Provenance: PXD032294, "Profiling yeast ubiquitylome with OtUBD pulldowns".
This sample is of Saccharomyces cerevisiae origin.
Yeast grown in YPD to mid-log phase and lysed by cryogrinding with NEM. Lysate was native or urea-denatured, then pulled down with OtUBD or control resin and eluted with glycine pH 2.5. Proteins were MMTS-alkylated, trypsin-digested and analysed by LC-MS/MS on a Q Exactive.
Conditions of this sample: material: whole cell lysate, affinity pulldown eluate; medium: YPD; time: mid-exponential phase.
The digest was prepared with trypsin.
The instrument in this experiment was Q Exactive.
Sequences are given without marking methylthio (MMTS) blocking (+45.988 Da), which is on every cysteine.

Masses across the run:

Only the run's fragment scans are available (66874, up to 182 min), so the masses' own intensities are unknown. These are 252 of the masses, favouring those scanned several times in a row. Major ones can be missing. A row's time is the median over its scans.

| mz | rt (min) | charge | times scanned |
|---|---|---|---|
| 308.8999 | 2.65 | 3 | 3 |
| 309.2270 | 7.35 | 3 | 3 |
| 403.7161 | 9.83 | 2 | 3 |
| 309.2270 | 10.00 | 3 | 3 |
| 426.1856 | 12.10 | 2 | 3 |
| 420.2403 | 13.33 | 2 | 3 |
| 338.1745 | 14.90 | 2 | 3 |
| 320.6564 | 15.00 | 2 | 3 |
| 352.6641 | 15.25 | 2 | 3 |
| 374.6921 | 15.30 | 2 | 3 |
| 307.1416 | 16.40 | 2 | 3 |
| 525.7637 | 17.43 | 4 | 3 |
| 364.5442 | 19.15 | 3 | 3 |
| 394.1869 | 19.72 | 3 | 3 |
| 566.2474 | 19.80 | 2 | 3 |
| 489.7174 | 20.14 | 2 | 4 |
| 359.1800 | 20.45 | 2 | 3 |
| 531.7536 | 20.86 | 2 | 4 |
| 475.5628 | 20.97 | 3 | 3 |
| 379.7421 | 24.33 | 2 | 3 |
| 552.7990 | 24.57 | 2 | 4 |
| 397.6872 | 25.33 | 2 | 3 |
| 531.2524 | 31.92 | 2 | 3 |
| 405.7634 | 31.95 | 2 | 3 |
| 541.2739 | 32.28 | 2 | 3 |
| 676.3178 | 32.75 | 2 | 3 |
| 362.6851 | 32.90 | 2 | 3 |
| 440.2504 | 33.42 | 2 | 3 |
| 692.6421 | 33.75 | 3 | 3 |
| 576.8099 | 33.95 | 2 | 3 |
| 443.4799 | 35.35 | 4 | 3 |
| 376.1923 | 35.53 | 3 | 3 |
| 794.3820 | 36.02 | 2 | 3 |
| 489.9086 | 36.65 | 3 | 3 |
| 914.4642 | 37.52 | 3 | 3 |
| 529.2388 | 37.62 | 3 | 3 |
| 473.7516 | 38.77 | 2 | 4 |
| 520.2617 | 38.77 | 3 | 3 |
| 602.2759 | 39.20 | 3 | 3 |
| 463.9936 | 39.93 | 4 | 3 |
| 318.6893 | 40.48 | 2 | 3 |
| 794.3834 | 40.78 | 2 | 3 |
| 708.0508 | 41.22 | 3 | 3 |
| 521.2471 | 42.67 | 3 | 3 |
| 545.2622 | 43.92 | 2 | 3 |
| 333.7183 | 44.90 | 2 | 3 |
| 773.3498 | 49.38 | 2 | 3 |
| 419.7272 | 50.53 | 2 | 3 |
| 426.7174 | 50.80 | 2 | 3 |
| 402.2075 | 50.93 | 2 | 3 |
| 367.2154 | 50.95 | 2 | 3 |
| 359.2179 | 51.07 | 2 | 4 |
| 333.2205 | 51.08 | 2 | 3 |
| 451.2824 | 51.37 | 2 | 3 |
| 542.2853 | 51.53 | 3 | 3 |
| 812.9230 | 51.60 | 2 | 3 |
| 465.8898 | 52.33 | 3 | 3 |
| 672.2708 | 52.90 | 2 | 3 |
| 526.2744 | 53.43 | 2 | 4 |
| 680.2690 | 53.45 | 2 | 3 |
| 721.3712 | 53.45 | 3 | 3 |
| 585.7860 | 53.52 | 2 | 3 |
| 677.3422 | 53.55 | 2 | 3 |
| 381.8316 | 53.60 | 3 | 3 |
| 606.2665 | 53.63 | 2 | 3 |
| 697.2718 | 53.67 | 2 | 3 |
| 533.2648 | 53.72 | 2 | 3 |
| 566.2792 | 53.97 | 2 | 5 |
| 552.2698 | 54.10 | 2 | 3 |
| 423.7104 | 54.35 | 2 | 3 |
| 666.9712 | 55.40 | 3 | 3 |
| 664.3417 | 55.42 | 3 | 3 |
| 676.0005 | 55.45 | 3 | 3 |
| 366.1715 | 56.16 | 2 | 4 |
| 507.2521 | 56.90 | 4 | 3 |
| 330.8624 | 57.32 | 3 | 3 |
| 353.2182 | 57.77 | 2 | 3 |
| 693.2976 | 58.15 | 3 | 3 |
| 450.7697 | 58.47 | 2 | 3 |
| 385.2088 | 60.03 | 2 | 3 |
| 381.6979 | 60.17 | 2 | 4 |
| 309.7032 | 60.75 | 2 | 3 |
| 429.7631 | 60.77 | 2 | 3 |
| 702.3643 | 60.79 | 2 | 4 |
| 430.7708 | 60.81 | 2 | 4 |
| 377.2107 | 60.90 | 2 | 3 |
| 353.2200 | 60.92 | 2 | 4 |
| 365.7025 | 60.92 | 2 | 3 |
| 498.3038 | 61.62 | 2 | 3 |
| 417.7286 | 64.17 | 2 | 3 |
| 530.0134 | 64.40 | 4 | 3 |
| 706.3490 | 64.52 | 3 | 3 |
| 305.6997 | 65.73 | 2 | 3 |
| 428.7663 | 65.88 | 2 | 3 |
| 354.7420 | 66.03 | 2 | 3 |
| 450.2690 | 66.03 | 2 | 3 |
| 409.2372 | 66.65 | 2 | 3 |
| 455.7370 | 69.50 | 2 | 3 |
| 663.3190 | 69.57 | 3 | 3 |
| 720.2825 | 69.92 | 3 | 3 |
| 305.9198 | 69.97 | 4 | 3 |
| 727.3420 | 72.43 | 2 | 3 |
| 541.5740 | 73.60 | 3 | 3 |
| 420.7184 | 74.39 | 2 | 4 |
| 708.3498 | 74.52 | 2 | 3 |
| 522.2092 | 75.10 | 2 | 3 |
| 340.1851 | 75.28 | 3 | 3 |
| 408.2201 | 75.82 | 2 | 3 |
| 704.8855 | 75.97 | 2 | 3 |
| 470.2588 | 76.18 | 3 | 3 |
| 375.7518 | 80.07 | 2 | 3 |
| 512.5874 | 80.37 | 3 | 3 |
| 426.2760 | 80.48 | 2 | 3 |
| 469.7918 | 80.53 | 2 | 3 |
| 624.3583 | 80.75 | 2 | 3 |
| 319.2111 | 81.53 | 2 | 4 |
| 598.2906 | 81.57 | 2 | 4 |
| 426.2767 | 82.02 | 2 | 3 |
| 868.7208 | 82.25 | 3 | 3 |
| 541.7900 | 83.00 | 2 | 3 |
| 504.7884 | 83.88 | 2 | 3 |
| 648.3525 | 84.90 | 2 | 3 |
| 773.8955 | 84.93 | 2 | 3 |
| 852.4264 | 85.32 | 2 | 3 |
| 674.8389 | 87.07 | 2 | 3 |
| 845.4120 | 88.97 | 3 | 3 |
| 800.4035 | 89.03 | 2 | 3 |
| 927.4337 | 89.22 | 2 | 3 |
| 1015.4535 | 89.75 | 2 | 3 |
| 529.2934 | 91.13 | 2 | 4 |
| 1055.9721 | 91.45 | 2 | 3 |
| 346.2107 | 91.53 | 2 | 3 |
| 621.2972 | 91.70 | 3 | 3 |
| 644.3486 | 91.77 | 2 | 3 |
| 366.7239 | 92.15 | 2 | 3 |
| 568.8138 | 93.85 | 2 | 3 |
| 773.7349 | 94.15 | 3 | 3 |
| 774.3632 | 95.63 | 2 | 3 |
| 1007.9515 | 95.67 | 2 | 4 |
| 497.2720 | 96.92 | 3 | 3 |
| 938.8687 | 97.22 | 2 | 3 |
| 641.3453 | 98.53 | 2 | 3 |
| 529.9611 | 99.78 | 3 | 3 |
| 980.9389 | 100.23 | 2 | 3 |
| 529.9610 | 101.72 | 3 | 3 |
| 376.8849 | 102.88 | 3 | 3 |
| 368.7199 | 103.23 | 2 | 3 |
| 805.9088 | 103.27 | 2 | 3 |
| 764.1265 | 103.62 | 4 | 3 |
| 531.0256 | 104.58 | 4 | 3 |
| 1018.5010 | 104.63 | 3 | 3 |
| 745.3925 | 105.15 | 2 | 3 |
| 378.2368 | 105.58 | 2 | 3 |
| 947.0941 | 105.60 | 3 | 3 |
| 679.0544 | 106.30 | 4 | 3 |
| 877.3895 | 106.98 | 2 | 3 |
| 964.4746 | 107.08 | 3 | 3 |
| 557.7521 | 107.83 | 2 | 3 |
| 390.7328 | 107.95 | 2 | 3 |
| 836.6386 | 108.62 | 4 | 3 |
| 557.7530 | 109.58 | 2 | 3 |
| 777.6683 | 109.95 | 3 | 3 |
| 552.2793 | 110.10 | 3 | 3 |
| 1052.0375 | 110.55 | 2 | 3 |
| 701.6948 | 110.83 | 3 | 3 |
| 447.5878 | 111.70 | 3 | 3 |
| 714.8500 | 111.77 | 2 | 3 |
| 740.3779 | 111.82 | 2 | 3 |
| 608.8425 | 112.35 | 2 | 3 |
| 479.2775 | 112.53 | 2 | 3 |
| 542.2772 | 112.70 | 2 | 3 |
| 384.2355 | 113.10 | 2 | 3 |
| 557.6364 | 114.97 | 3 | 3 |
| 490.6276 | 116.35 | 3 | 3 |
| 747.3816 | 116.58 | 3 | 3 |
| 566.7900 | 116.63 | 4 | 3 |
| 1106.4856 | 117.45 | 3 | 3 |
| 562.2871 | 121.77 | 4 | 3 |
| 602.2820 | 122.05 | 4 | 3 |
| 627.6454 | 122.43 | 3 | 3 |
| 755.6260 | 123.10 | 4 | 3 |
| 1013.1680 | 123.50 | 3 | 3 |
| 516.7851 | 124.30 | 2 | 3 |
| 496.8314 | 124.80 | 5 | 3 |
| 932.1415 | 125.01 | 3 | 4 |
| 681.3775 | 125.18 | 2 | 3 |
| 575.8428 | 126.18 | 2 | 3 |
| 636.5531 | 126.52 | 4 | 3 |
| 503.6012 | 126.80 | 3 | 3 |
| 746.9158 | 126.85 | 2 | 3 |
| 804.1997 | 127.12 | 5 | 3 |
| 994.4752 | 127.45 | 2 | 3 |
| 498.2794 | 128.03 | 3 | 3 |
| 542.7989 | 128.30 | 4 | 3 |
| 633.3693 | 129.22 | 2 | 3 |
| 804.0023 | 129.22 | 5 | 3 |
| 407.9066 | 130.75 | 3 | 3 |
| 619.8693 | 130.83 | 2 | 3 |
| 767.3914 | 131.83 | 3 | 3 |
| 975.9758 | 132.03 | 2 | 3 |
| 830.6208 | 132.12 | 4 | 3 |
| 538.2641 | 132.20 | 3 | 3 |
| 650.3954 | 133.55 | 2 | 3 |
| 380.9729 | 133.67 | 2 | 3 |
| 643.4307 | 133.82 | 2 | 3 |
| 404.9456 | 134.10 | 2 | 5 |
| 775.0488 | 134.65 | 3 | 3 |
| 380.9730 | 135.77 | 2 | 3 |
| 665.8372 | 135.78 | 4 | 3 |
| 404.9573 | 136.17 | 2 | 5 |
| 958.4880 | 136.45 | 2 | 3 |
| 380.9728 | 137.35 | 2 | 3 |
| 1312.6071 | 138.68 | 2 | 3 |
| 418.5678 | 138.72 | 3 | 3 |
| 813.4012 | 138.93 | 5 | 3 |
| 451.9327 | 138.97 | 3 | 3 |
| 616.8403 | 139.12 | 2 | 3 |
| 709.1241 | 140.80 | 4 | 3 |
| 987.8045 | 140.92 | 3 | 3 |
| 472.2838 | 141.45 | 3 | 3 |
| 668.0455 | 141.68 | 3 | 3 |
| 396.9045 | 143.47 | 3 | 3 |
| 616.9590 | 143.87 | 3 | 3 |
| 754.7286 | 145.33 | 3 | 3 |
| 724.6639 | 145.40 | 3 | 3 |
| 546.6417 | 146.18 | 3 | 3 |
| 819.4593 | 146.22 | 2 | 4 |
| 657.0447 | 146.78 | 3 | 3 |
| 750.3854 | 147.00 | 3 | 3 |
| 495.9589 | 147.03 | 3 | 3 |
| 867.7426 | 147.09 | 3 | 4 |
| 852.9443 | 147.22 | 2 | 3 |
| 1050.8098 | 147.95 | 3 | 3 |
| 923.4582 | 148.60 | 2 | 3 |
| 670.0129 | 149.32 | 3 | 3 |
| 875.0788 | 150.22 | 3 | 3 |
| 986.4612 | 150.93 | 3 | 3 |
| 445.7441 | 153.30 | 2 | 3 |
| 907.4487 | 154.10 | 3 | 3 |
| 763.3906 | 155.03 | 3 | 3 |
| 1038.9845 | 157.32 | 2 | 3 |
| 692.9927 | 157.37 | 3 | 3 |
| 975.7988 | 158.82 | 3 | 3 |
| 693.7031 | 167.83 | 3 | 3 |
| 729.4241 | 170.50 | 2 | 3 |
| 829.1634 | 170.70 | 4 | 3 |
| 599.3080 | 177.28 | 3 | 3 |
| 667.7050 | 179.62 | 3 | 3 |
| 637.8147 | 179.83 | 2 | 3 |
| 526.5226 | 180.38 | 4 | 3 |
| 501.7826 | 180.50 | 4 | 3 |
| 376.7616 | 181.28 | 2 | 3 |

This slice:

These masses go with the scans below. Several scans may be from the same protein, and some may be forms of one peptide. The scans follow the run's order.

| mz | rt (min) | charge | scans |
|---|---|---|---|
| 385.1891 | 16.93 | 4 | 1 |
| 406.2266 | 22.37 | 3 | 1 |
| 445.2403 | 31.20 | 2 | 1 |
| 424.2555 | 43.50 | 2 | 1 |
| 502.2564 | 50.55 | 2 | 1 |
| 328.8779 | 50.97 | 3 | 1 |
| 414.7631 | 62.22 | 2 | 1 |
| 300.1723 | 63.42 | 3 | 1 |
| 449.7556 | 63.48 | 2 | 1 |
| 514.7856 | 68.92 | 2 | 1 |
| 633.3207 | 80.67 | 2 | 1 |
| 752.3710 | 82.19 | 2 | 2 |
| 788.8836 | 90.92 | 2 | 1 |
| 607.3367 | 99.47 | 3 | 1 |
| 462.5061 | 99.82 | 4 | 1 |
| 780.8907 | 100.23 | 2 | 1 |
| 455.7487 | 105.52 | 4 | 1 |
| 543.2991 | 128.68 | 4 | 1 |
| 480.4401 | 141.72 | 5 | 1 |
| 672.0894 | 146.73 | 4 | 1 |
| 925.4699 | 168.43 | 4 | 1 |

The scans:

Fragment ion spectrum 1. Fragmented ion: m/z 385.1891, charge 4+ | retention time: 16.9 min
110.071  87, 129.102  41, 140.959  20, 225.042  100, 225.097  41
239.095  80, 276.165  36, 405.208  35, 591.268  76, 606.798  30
Sequence: TSHHLNKEGEETR [0.90]
From: GTPase-activating protein GYP5 (GYP5, Q12344)
Ion assignments: H immonium = 110.071; internal SH = 225.097; y2 = 276.165; y3 = 405.208; y5 = 591.268; y10(2+) = 606.798

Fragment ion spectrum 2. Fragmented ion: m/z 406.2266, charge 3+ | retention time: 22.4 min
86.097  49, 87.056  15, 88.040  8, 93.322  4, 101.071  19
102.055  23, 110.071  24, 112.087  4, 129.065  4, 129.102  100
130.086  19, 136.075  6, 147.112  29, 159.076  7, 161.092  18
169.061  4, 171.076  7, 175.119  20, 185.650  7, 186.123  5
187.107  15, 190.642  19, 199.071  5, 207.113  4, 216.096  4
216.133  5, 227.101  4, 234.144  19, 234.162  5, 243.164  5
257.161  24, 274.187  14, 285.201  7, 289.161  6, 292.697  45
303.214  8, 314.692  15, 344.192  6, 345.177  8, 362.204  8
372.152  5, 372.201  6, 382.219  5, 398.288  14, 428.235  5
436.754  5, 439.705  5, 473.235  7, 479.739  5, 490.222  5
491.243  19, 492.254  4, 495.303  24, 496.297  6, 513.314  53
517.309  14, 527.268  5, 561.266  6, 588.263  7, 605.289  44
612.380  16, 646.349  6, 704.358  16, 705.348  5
Sequence: RKIDVNEQSK [0.99]
From: Multifunctional tryptophan biosynthesis protein (TRP3, P00937)
Ion assignments: L/I immonium = 86.097; N immonium = 87.056; D immonium = 88.040; Q immonium = 101.071; E immonium = 102.055; R-NH3 immonium = 112.087; y1-H2O = 129.102; y1-NH3 = 130.086; y1 = 147.112; b3-H2O(2+) = 190.642; internal QS = 216.096; y2-H2O = 216.133; y2 = 234.144; b4(2+) = 257.161; b2 = 285.201; y3-H2O = 344.192; y3-NH3 = 345.177; y3 = 362.204; internal NEQ = 372.152; b3 = 398.288; b7(2+) = 428.235; y4-H2O = 473.235; y4 = 491.243; b4-H2O = 495.303; b4 = 513.314; b9-NH3(2+) = 527.268; y5-NH3 = 588.263; y5 = 605.289; b5 = 612.380; y6 = 704.358

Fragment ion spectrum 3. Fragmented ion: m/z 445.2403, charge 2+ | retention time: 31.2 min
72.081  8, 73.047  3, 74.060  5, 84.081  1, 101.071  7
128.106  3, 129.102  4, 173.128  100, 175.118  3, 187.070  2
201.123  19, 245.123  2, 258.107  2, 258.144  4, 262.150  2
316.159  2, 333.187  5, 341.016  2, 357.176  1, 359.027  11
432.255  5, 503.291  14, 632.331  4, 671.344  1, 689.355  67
Sequence: TVGEAVASR [0.99]
From: Glycine--tRNA ligase 1, mitochondrial (GRS1, P38088)
Ion assignments: V immonium = 72.081; a1 = 74.060; a2 = 173.128; y1 = 175.118; internal GE = 187.070; b2 = 201.123; y2-NH3 = 245.123; internal GEA = 258.107; b3 = 258.144; y2 = 262.150; y3-NH3 = 316.159; y3 = 333.187; internal VGEA = 357.176; y4 = 432.255; y5 = 503.291; y6 = 632.331; y7-H2O = 671.344; y7 = 689.355

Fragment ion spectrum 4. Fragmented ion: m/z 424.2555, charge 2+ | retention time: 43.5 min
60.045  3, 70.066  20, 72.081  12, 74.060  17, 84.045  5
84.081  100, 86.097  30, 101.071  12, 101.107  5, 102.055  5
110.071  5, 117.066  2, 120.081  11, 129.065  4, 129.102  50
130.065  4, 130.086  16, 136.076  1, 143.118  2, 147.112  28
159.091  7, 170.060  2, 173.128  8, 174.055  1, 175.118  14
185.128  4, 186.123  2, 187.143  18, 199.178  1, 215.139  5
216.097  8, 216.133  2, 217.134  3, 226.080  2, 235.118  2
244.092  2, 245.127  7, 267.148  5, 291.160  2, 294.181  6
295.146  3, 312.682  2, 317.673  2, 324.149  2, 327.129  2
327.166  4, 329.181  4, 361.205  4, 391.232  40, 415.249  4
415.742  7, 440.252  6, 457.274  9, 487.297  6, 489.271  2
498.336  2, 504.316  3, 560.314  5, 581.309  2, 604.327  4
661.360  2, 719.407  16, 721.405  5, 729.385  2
Sequence: KSQIPFK [0.99]
From: Glycine--tRNA ligase 1, mitochondrial (GRS1, P38088)
Ion assignments: S immonium = 60.045; P immonium = 70.066; Q-NH3 immonium = 84.045; K-NH3 immonium = 84.081; L/I immonium = 86.097; Q immonium = 101.071; a1 = 101.107; F immonium = 120.081; y1-H2O = 129.102; y1-NH3 = 130.086; y1 = 147.112; b2 = 216.133; y2 = 294.181; b3-NH3 = 327.166; internal SQI = 329.181; y3 = 391.232; parent-H2O(2+) = 415.249; parent-NH3(2+) = 415.742; b4-NH3 = 440.252; b4 = 457.274; y4 = 504.316; y6 = 719.407

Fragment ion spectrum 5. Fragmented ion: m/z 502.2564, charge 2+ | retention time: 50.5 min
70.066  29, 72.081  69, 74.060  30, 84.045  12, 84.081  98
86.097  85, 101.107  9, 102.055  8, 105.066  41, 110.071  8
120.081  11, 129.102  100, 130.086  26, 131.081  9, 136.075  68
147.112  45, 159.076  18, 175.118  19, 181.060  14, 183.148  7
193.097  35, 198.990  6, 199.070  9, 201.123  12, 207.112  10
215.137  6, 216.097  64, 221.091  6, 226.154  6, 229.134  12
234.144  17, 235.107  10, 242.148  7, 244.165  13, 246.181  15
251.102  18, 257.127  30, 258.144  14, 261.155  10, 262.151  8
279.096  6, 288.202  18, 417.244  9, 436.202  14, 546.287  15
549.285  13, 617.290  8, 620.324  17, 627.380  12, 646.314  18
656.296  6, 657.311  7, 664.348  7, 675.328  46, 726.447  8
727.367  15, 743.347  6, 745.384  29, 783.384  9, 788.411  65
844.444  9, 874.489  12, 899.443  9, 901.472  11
Sequence: SQIEEEIR [0.99]
From: GTPase-activating protein GYP5 (GYP5, Q12344)
Ion assignments: E-H2O immonium = 84.045; L/I immonium = 86.097; E immonium = 102.055; y1 = 175.118; b2-NH3 = 199.070; b2 = 216.097; y2 = 288.202; y3 = 417.244; y4 = 546.287; y5-H2O = 657.311; y5 = 675.328; y6 = 788.411; y7-NH3 = 899.443

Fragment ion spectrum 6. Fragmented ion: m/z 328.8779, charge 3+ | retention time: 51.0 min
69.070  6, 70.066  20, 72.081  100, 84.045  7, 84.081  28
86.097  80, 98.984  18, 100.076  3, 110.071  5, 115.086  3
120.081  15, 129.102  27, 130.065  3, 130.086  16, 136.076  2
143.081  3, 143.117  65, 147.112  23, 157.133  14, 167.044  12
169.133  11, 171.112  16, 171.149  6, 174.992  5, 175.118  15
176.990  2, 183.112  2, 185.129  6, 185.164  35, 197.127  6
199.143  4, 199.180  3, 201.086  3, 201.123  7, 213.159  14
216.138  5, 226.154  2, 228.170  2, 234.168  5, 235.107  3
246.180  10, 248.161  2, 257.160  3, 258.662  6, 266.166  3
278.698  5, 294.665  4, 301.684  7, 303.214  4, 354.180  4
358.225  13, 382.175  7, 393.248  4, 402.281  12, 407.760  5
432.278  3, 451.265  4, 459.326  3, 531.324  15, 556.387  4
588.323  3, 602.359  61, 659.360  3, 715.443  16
Sequence: AVVLAEVKR [0.99]
From: Multifunctional tryptophan biosynthesis protein (TRP3, P00937)
Ion assignments: V immonium = 72.081; E-H2O immonium = 84.045; K-NH3 immonium = 84.081; L/I immonium = 86.097; a2 = 143.117; internal LA-CO = 157.133; b2 = 171.112; internal VV-CO = 171.149; y1 = 175.118; internal LA = 185.129; internal VL-CO = 185.164; internal VV = 199.143; internal AE = 201.086; internal VL = 213.159; internal VK = 228.170; y4-H2O(2+) = 257.160; y4(2+) = 266.166; y5(2+) = 301.684; y2 = 303.214; y6(2+) = 358.225; y3 = 402.281; y7(2+) = 407.760; y4 = 531.324; y5 = 602.359; y6 = 715.443

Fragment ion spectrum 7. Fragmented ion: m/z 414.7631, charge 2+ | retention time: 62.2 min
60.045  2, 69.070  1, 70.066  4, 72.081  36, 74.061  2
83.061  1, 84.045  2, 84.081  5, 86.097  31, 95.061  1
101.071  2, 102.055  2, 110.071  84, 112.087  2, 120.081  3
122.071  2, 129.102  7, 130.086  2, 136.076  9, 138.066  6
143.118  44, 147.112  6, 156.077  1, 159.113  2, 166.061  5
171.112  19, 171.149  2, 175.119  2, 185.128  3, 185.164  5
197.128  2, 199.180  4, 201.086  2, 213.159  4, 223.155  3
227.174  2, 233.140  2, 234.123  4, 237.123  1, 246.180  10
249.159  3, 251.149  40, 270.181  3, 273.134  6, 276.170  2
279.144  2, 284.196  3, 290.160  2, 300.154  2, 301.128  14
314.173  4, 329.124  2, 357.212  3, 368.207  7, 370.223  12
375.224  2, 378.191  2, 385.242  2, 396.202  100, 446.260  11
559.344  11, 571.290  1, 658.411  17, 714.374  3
Relative to scan 6, this peptide measures about 156.10 Da lighter. The peaks in common include that scan's b2. Shifted by that mass: scan 6's y2 to 147.112 (y1 here), y3 to 246.180 (y2 here), y4 to 375.224 (y3 here), y5 to 446.260 (y4 here), y6 to 559.344 (y5 here).
Sequence: AVVLAEVK [0.99]
From: Multifunctional tryptophan biosynthesis protein (TRP3, P00937)
Ion assignments: V immonium = 72.081; E-H2O immonium = 84.045; K-NH3 immonium = 84.081; L/I immonium = 86.097; E immonium = 102.055; y1-H2O = 129.102; y1-NH3 = 130.086; a2 = 143.118; y1 = 147.112; b2 = 171.112; y2 = 246.180; b3 = 270.181; internal VLA = 284.196; internal AEV = 300.154; internal LAE = 314.173; y3-H2O = 357.212; y3 = 375.224; y4 = 446.260; y5 = 559.344; y6 = 658.411

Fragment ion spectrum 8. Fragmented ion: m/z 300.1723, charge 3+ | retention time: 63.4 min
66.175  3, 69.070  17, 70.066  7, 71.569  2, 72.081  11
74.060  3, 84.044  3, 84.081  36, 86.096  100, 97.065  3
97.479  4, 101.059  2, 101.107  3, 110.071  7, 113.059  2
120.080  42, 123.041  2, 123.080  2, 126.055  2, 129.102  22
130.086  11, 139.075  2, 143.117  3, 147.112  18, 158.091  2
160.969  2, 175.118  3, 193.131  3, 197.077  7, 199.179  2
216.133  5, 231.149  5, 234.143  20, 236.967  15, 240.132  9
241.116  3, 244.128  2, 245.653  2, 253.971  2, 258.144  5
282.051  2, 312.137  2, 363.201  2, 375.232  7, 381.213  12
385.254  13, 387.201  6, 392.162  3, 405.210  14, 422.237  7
Sequence: KEFIFSK [0.95]
From: Multifunctional tryptophan biosynthesis protein (TRP3, P00937)
Ion assignments: y1(2+) = 74.060; E-H2O immonium = 84.044; K-NH3 immonium = 84.081; L/I immonium = 86.096; a1 = 101.107; F immonium = 120.080; y1-H2O = 129.102; y1-NH3 = 130.086; y1 = 147.112; y2-H2O = 216.133; y2 = 234.143; b2-H2O = 240.132; b2-NH3 = 241.116; b2 = 258.144; y3-H2O = 363.201; y3 = 381.213; b3-H2O = 387.201; b3 = 405.210

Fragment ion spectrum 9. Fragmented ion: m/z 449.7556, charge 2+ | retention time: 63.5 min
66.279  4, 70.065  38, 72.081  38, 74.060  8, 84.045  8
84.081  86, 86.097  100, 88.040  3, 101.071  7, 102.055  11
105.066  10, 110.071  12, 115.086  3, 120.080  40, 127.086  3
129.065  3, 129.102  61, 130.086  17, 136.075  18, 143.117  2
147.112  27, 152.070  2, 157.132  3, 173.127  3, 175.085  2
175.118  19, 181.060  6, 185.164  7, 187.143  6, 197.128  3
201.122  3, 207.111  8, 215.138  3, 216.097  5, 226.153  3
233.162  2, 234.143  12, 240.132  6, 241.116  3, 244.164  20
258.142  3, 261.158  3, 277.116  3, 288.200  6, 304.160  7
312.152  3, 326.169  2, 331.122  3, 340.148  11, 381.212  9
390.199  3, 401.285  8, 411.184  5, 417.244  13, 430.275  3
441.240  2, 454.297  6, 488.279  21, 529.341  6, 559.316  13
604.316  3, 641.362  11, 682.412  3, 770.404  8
Same neutral mass as scan 8, at another charge and at about the same time. The peaks in common include scan 8's b2, y1, y2 and y3.
Sequence: KEFIFSK [0.95]
From: Multifunctional tryptophan biosynthesis protein (TRP3, P00937)
Ion assignments: E-H2O immonium = 84.045; K-NH3 immonium = 84.081; L/I immonium = 86.097; E immonium = 102.055; F immonium = 120.080; y1-H2O = 129.102; y1-NH3 = 130.086; y1 = 147.112; y2 = 234.143; b2-H2O = 240.132; b2-NH3 = 241.116; b2 = 258.142; y3 = 381.212; internal EFI = 390.199; parent-NH3(2+) = 441.240; y5 = 641.362; y6 = 770.404

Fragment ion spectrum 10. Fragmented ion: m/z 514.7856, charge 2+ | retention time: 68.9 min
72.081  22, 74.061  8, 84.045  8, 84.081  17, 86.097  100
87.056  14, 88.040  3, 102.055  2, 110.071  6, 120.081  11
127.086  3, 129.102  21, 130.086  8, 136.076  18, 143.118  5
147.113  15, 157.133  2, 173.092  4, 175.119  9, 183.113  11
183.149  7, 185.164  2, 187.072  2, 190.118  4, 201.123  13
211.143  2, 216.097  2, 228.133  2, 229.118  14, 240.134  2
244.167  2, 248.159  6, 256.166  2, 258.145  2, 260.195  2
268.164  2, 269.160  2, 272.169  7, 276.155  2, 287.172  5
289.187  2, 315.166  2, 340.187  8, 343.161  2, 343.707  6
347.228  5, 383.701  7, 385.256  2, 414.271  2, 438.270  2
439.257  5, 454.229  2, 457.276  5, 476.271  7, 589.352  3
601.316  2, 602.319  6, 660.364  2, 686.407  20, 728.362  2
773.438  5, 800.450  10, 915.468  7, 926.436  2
Sequence: LDNPIEVTK [0.99]
From: Glycine--tRNA ligase 1, mitochondrial (GRS1, P38088)
Ion assignments: V immonium = 72.081; T immonium = 74.061; E-H2O immonium = 84.045; K-NH3 immonium = 84.081; L/I immonium = 86.097; N immonium = 87.056; D immonium = 88.040; E immonium = 102.055; y1-H2O = 129.102; y1-NH3 = 130.086; y1 = 147.113; internal PI-CO = 183.149; a2 = 201.123; internal PI = 211.143; b2 = 229.118; y2 = 248.159; a3 = 315.166; internal PIE = 340.187; b3 = 343.161; y6(2+) = 343.707; y3 = 347.228; internal PIEV = 439.257; internal NPIE = 454.229; y4 = 476.271; y5 = 589.352; y6 = 686.407; y7 = 800.450; y8 = 915.468

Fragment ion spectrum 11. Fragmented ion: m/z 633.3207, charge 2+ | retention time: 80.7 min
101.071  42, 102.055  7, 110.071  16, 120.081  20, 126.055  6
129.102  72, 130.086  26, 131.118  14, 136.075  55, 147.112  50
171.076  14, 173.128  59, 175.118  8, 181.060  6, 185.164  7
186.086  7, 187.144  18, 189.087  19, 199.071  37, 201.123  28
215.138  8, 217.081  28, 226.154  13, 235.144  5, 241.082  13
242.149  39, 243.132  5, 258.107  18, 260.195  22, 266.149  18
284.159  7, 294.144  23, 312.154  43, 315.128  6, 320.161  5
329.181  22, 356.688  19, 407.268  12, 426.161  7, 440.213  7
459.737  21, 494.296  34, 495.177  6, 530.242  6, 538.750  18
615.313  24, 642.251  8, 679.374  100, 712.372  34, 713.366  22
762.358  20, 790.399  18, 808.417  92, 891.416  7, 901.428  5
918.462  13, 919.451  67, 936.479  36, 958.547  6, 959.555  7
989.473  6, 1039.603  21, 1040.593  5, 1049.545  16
Sequence: ESLQEGQSFLK [0.99]
From: GTPase-activating protein GYP5 (GYP5, Q12344)
Ion assignments: Q immonium = 101.071; a1 = 102.055; F immonium = 120.081; y1-H2O = 129.102; y1-NH3 = 130.086; y1 = 147.112; internal SL-CO = 173.128; internal GQ = 186.086; a2 = 189.087; b2-H2O = 199.071; internal SL = 201.123; b2 = 217.081; internal LQ = 242.149; internal QE = 258.107; y2 = 260.195; b3-H2O = 312.154; internal QEG = 315.128; internal SLQ = 329.181; y3 = 407.268; b4-H2O = 440.213; y8-H2O(2+) = 459.737; y4 = 494.296; y6 = 679.374; y7-H2O = 790.399; y7 = 808.417; y8-H2O = 918.462; y8-NH3 = 919.451; y8 = 936.479

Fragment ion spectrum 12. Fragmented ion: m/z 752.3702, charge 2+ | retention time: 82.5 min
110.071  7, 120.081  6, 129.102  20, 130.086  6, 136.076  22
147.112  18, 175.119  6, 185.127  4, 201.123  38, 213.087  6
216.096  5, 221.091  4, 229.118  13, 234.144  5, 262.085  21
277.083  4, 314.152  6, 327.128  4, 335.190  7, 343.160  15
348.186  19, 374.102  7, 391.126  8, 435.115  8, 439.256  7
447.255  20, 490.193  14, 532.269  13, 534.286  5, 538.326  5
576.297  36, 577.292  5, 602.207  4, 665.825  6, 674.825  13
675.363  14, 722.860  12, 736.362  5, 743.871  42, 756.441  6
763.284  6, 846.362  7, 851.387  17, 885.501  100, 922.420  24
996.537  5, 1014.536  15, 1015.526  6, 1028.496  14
Sequence: DLNM(+15.99)EPLVEVNSK [0.99]
From: Multifunctional tryptophan biosynthesis protein (TRP3, P00937)
Ion assignments: y1-H2O = 129.102; y1-NH3 = 130.086; y1 = 147.112; a2 = 201.123; b2 = 229.118; y2 = 234.144; internal NM(+15.99) = 262.085; internal M(+15.99)E = 277.083; b3 = 343.160; y3 = 348.186; internal NM(+15.99)E = 391.126; internal EPLV = 439.256; y4 = 447.255; b4 = 490.193; y5 = 576.297; b5-NH3 = 602.207; y6 = 675.363; y8 = 885.501; y9-H2O = 996.537; y9 = 1014.536

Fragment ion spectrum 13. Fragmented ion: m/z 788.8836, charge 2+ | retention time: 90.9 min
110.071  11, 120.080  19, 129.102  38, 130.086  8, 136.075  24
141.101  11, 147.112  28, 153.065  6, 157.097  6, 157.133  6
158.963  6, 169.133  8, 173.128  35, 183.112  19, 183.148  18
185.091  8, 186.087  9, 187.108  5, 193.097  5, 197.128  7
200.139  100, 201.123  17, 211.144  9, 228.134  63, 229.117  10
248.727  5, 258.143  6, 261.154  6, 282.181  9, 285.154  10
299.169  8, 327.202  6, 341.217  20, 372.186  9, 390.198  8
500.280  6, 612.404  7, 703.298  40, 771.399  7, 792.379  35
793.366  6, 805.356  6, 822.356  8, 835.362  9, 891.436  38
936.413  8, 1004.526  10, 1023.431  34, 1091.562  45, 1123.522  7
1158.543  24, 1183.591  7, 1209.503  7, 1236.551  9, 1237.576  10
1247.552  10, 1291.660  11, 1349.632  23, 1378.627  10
Sequence: NILNVSGGTW(+15.99)EENK [0.70]; alternatively something unlisted [0.30]
From: Multifunctional tryptophan biosynthesis protein (TRP3, P00937), if the peptide is right
Ion assignments: y1-H2O = 129.102; y1-NH3 = 130.086; y1 = 147.112; a2 = 200.139; b2 = 228.134; y2 = 261.154; internal LNV = 327.202; b3 = 341.217; y3-H2O = 372.186; y3 = 390.198; y5-H2O = 703.298; y6 = 822.356; y8 = 936.413; y9 = 1023.431; y11 = 1236.551; y12 = 1349.632

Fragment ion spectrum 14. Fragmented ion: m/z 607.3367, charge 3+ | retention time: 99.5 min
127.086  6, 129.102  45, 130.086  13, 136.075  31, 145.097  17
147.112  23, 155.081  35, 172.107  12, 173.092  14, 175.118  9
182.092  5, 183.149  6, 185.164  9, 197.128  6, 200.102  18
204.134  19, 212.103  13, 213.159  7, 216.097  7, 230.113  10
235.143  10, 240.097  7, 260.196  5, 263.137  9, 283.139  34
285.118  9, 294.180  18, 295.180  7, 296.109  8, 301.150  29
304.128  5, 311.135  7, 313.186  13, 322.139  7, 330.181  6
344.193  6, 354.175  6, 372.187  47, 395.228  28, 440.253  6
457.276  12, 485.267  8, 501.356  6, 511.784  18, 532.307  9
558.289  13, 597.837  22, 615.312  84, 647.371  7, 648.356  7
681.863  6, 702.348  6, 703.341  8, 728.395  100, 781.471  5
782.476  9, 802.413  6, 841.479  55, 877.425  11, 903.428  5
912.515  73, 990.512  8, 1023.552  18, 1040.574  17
Sequence: KSQIPFKIDDSGVSIGK with an M+1 precursor [0.90]
From: Glycine--tRNA ligase 1, mitochondrial (GRS1, P38088)
Ion assignments: y1-H2O = 129.102; y1-NH3 = 130.086; y1 = 147.112; y2 = 204.134; b3 = 344.193; b4-NH3 = 440.253; b4 = 457.276; y7 = 647.371; y13(2+) = 681.863; y9 = 877.425; y10 = 990.512; b9-NH3 = 1040.574

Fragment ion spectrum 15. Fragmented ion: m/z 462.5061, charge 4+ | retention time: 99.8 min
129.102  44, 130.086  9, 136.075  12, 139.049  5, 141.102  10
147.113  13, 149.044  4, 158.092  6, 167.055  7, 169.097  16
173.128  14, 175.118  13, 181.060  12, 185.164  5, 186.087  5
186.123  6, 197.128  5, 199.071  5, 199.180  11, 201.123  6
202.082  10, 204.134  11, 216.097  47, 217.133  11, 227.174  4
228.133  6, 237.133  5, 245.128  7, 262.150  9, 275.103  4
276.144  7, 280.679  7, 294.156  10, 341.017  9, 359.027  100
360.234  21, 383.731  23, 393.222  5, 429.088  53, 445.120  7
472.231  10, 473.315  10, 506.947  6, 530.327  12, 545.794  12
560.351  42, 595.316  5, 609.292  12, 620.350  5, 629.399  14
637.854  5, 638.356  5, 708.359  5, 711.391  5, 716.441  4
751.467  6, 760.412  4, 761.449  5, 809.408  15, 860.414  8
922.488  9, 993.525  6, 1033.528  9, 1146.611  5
Sequence: SQIPFKIDDSGVSIGKR [0.99]
From: Glycine--tRNA ligase 1, mitochondrial (GRS1, P38088)
Ion assignments: y1-NH3 = 158.092; y1 = 175.118; b2-NH3 = 199.071; b2 = 216.097; y5(2+) = 280.679; y3 = 360.234; y4 = 473.315; y14(3+) = 506.947; y5 = 560.351; y12(2+) = 637.854; y12(2+) isotope = 638.356; y13(2+) = 711.391; y7 = 716.441; y10 = 1033.528; y11 = 1146.611

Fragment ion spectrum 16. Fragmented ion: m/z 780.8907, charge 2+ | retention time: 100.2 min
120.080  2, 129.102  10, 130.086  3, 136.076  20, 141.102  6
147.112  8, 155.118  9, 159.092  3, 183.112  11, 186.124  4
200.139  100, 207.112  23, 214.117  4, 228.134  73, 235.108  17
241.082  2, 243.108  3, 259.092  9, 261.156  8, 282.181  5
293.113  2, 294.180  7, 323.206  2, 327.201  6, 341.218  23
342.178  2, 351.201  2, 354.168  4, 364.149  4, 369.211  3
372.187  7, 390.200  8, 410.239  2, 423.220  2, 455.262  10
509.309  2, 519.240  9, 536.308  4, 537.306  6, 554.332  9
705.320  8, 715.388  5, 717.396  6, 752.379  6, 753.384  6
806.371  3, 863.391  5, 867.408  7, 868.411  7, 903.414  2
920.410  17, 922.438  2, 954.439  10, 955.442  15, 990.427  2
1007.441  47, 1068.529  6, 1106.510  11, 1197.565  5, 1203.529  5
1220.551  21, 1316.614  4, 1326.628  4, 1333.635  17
Sequence: NILNVSGGTWEENK [0.90]
From: Multifunctional tryptophan biosynthesis protein (TRP3, P00937)
Ion assignments: y1-H2O = 129.102; y1-NH3 = 130.086; y1 = 147.112; W immonium = 159.092; internal NV-CO = 186.124; a2 = 200.139; internal NV = 214.117; b2 = 228.134; internal EE-H2O = 241.082; internal EE = 259.092; y2 = 261.156; b3-H2O = 323.206; internal LNV = 327.201; b3 = 341.218; y3-H2O = 372.187; y3 = 390.200; b4 = 455.262; y4 = 519.240; b5-NH3 = 537.306; b5 = 554.332; y5 = 705.320; y6 = 806.371; y7 = 863.391; y8 = 920.410; y9 = 1007.441; y10 = 1106.510; y11-NH3 = 1203.529; y11 = 1220.551; y12-NH3 = 1316.614; y12 = 1333.635

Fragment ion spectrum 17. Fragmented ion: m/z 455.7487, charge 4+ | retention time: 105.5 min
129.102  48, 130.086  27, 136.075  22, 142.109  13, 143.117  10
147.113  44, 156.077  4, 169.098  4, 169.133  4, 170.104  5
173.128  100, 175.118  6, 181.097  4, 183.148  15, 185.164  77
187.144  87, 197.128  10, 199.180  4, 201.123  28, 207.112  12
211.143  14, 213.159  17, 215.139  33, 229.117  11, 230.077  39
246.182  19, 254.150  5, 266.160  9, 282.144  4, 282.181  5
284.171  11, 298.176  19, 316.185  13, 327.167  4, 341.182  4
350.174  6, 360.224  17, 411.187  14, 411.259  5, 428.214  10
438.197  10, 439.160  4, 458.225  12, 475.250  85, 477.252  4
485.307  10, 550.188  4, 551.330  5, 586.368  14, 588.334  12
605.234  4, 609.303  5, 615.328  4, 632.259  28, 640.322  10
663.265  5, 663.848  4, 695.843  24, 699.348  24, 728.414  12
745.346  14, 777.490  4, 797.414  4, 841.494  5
Sequence: VISIQGDEHLIM(+15.99)ALHK [0.90]
From: Protein SDS23 (SDS23, P53172)
Ion assignments: y1-H2O = 129.102; y1-NH3 = 130.086; y1 = 147.113; a2 = 185.164; b2 = 213.159; y2-H2O = 266.160; b3-H2O = 282.181; y2 = 284.171; y5-CH4SO = 551.330; y5 = 615.328; y11(2+) = 640.322; y12-NH3(2+) = 695.843; y6 = 728.414; y7 = 841.494

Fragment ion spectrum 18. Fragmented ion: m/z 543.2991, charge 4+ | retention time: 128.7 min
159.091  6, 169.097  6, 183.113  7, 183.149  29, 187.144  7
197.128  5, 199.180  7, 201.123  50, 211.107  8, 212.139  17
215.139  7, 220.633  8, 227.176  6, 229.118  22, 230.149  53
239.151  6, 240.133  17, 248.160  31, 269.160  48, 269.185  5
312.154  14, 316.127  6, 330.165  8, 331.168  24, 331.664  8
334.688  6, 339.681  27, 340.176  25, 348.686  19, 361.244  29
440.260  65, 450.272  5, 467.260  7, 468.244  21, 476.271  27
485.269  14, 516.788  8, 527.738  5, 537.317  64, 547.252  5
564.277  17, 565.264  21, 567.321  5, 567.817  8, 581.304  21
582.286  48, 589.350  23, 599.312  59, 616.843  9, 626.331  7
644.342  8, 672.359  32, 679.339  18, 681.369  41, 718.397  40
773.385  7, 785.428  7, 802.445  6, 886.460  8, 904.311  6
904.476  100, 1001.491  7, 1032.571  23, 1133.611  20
Sequence: QKLDNPIEVTKWEIDLTK [0.99]
From: Glycine--tRNA ligase 1, mitochondrial (GRS1, P38088)
Ion assignments: W immonium = 159.091; internal VT-H2O = 183.113; internal LT-CO = 187.144; internal LT-H2O = 197.128; internal VT = 201.123; internal LT = 215.139; internal LD = 229.118; y2-H2O = 230.149; b2-H2O = 239.151; b2-NH3 = 240.133; y2 = 248.160; internal EVT-H2O = 312.154; internal WE = 316.127; internal EVT = 330.165; b6-H2O(2+) = 339.681; b6-NH3(2+) = 340.176; b6(2+) = 348.686; y3 = 361.244; b4-H2O = 467.260; b4-NH3 = 468.244; y4 = 476.271; b4 = 485.269; y8(2+) = 516.788; b5-H2O = 581.304; b5-NH3 = 582.286; y5 = 589.350; b5 = 599.312; y10(2+) = 616.843; y11-H2O(2+) = 672.359; b6-NH3 = 679.339; y11(2+) = 681.369; y6 = 718.397; y7-H2O = 886.460; y7 = 904.476; y8 = 1032.571; y9 = 1133.611

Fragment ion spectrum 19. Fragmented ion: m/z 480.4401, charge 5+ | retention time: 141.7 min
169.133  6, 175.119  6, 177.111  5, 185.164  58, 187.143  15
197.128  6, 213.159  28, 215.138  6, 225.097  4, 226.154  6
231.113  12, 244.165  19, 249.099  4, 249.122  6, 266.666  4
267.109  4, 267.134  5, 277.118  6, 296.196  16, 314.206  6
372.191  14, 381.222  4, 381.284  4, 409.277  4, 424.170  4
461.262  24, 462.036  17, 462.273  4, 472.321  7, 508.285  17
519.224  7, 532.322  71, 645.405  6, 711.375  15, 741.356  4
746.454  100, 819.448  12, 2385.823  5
Sequence: EFLM(+15.99)AEIEHFVDPLDKSHPK [0.90]
From: Glycine--tRNA ligase 1, mitochondrial (GRS1, P38088)
Ion assignments: y2-H2O = 226.154; y2 = 244.165; a2 = 249.122; b2 = 277.118; b3-H2O = 372.191; y3 = 381.222; y8(2+) = 461.262; b4-H2O = 519.224; y6 = 711.375

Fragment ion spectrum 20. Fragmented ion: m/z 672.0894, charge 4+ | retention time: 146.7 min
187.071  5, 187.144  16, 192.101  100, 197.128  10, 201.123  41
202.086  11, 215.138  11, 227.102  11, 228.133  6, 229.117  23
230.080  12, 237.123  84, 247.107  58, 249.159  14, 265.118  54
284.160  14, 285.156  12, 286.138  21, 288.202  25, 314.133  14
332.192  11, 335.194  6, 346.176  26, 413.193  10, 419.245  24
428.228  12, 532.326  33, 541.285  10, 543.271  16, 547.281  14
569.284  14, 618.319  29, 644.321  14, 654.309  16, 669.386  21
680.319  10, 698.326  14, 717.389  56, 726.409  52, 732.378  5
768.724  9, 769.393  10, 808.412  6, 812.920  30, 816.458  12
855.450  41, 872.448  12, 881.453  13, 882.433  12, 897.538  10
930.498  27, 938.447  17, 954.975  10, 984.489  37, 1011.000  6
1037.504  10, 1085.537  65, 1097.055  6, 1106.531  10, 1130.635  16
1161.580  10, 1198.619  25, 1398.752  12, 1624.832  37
Sequence: YTVEGVQFHPESILTEEGHLMIR [0.99]
From: Multifunctional tryptophan biosynthesis protein (TRP3, P00937)
Ion assignments: internal EG = 187.071; internal LT-CO = 187.144; internal LT-H2O = 197.128; internal TV = 201.123; internal LT = 215.138; internal PE = 227.102; internal VQ = 228.133; internal VE = 229.117; a2 = 237.123; b2-H2O = 247.107; b2 = 265.118; internal GVQ = 285.156; internal VEG = 286.138; y2 = 288.202; internal PES = 314.133; y5(2+) = 335.194; b3-H2O = 346.176; internal QFH = 413.193; y3 = 419.245; y7(2+) = 428.228; y4 = 532.326; y9(2+) = 543.271; y5 = 669.386; y6 = 726.409; y14(2+) = 812.920; y7 = 855.450; y15-H2O(2+) = 872.448; y15(2+) = 881.453; y16(2+) = 954.975; y8 = 984.489; y9 = 1085.537; y19(2+) = 1097.055; y20(2+) = 1161.580; y10 = 1198.619; y12 = 1398.752; y14 = 1624.832

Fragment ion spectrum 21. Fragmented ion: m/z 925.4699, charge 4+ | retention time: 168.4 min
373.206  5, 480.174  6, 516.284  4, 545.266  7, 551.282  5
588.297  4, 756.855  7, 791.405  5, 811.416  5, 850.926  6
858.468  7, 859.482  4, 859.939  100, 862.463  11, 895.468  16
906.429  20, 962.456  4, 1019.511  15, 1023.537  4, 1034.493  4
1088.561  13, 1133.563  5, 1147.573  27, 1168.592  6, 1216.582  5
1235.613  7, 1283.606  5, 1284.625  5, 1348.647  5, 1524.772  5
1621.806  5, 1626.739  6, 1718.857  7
Sequence: IPGFTFQDLQSNYDLGLAPPLQDFYTVLSSSHK [0.90]
From: Multifunctional tryptophan biosynthesis protein (TRP3, P00937)
Ion assignments: internal SNYD = 480.174; b5 = 516.284; y5 = 545.266; internal PPLQD = 551.282; b7 = 791.405; y14(2+) = 811.416; y15-H2O(2+) = 850.926; y8 = 858.468; y15(2+) = 859.939; y16(2+) = 895.468; b8 = 906.429; b9 = 1019.511; b10 = 1147.573; y10 = 1168.592; b11-H2O = 1216.582; y11 = 1283.606; b12 = 1348.647; y13 = 1524.772; y14 = 1621.806; b14 = 1626.739; y15 = 1718.857

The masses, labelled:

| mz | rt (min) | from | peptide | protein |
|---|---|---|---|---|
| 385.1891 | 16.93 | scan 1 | TSHHLNKEGEETR | GYP5 |
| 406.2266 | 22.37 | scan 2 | RKIDVNEQSK | TRP3 |
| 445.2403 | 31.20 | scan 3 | TVGEAVASR | GRS1 |
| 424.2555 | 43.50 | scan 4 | KSQIPFK | GRS1 |
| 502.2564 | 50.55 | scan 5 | SQIEEEIR | GYP5 |
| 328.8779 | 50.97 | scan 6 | AVVLAEVKR | TRP3 |
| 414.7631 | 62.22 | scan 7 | AVVLAEVK | TRP3 |
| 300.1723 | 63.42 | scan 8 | KEFIFSK | TRP3 |
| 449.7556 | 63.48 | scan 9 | KEFIFSK | TRP3 |
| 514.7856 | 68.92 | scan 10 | LDNPIEVTK | GRS1 |
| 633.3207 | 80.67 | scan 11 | ESLQEGQSFLK | GYP5 |
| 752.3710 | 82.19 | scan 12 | DLNM(+15.99)EPLVEVNSK | TRP3 |
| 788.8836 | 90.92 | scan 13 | NILNVSGGTW(+15.99)EENK (uncertain) | TRP3, if the peptide is right |
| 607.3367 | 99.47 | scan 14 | KSQIPFKIDDSGVSIGK with an M+1 precursor | GRS1 |
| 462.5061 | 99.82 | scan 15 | SQIPFKIDDSGVSIGKR | GRS1 |
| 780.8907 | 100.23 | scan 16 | NILNVSGGTWEENK | TRP3 |
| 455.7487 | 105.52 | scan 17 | VISIQGDEHLIM(+15.99)ALHK | SDS23 |
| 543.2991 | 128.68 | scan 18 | QKLDNPIEVTKWEIDLTK | GRS1 |
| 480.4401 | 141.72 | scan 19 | EFLM(+15.99)AEIEHFVDPLDKSHPK | GRS1 |
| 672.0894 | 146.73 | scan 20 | YTVEGVQFHPESILTEEGHLMIR | TRP3 |
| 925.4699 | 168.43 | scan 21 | IPGFTFQDLQSNYDLGLAPPLQDFYTVLSSSHK | TRP3 |

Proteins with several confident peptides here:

- Scans 1, 5 and 11: 3 peptides of GTPase-activating protein GYP5 (GYP5, Q12344). These scans cover residues 369-392 and 802-809 of its 894 residues.
- Scans 2, 6, 7, 8, 9, 12, 16, 20 and 21: 8 peptides of Multifunctional tryptophan biosynthesis protein (TRP3, P00937). These scans cover residues 173-209, 224-266, 268-276, 343-349 and 384-396 of its 484 residues. Scan 13 may belong here too.
- Scans 3, 4, 10, 14, 15, 18 and 19: 7 peptides of Glycine--tRNA ligase 1, mitochondrial (GRS1, P38088). These scans cover residues 297-316, 344-352, 437-454 and 595-612 of its 690 residues.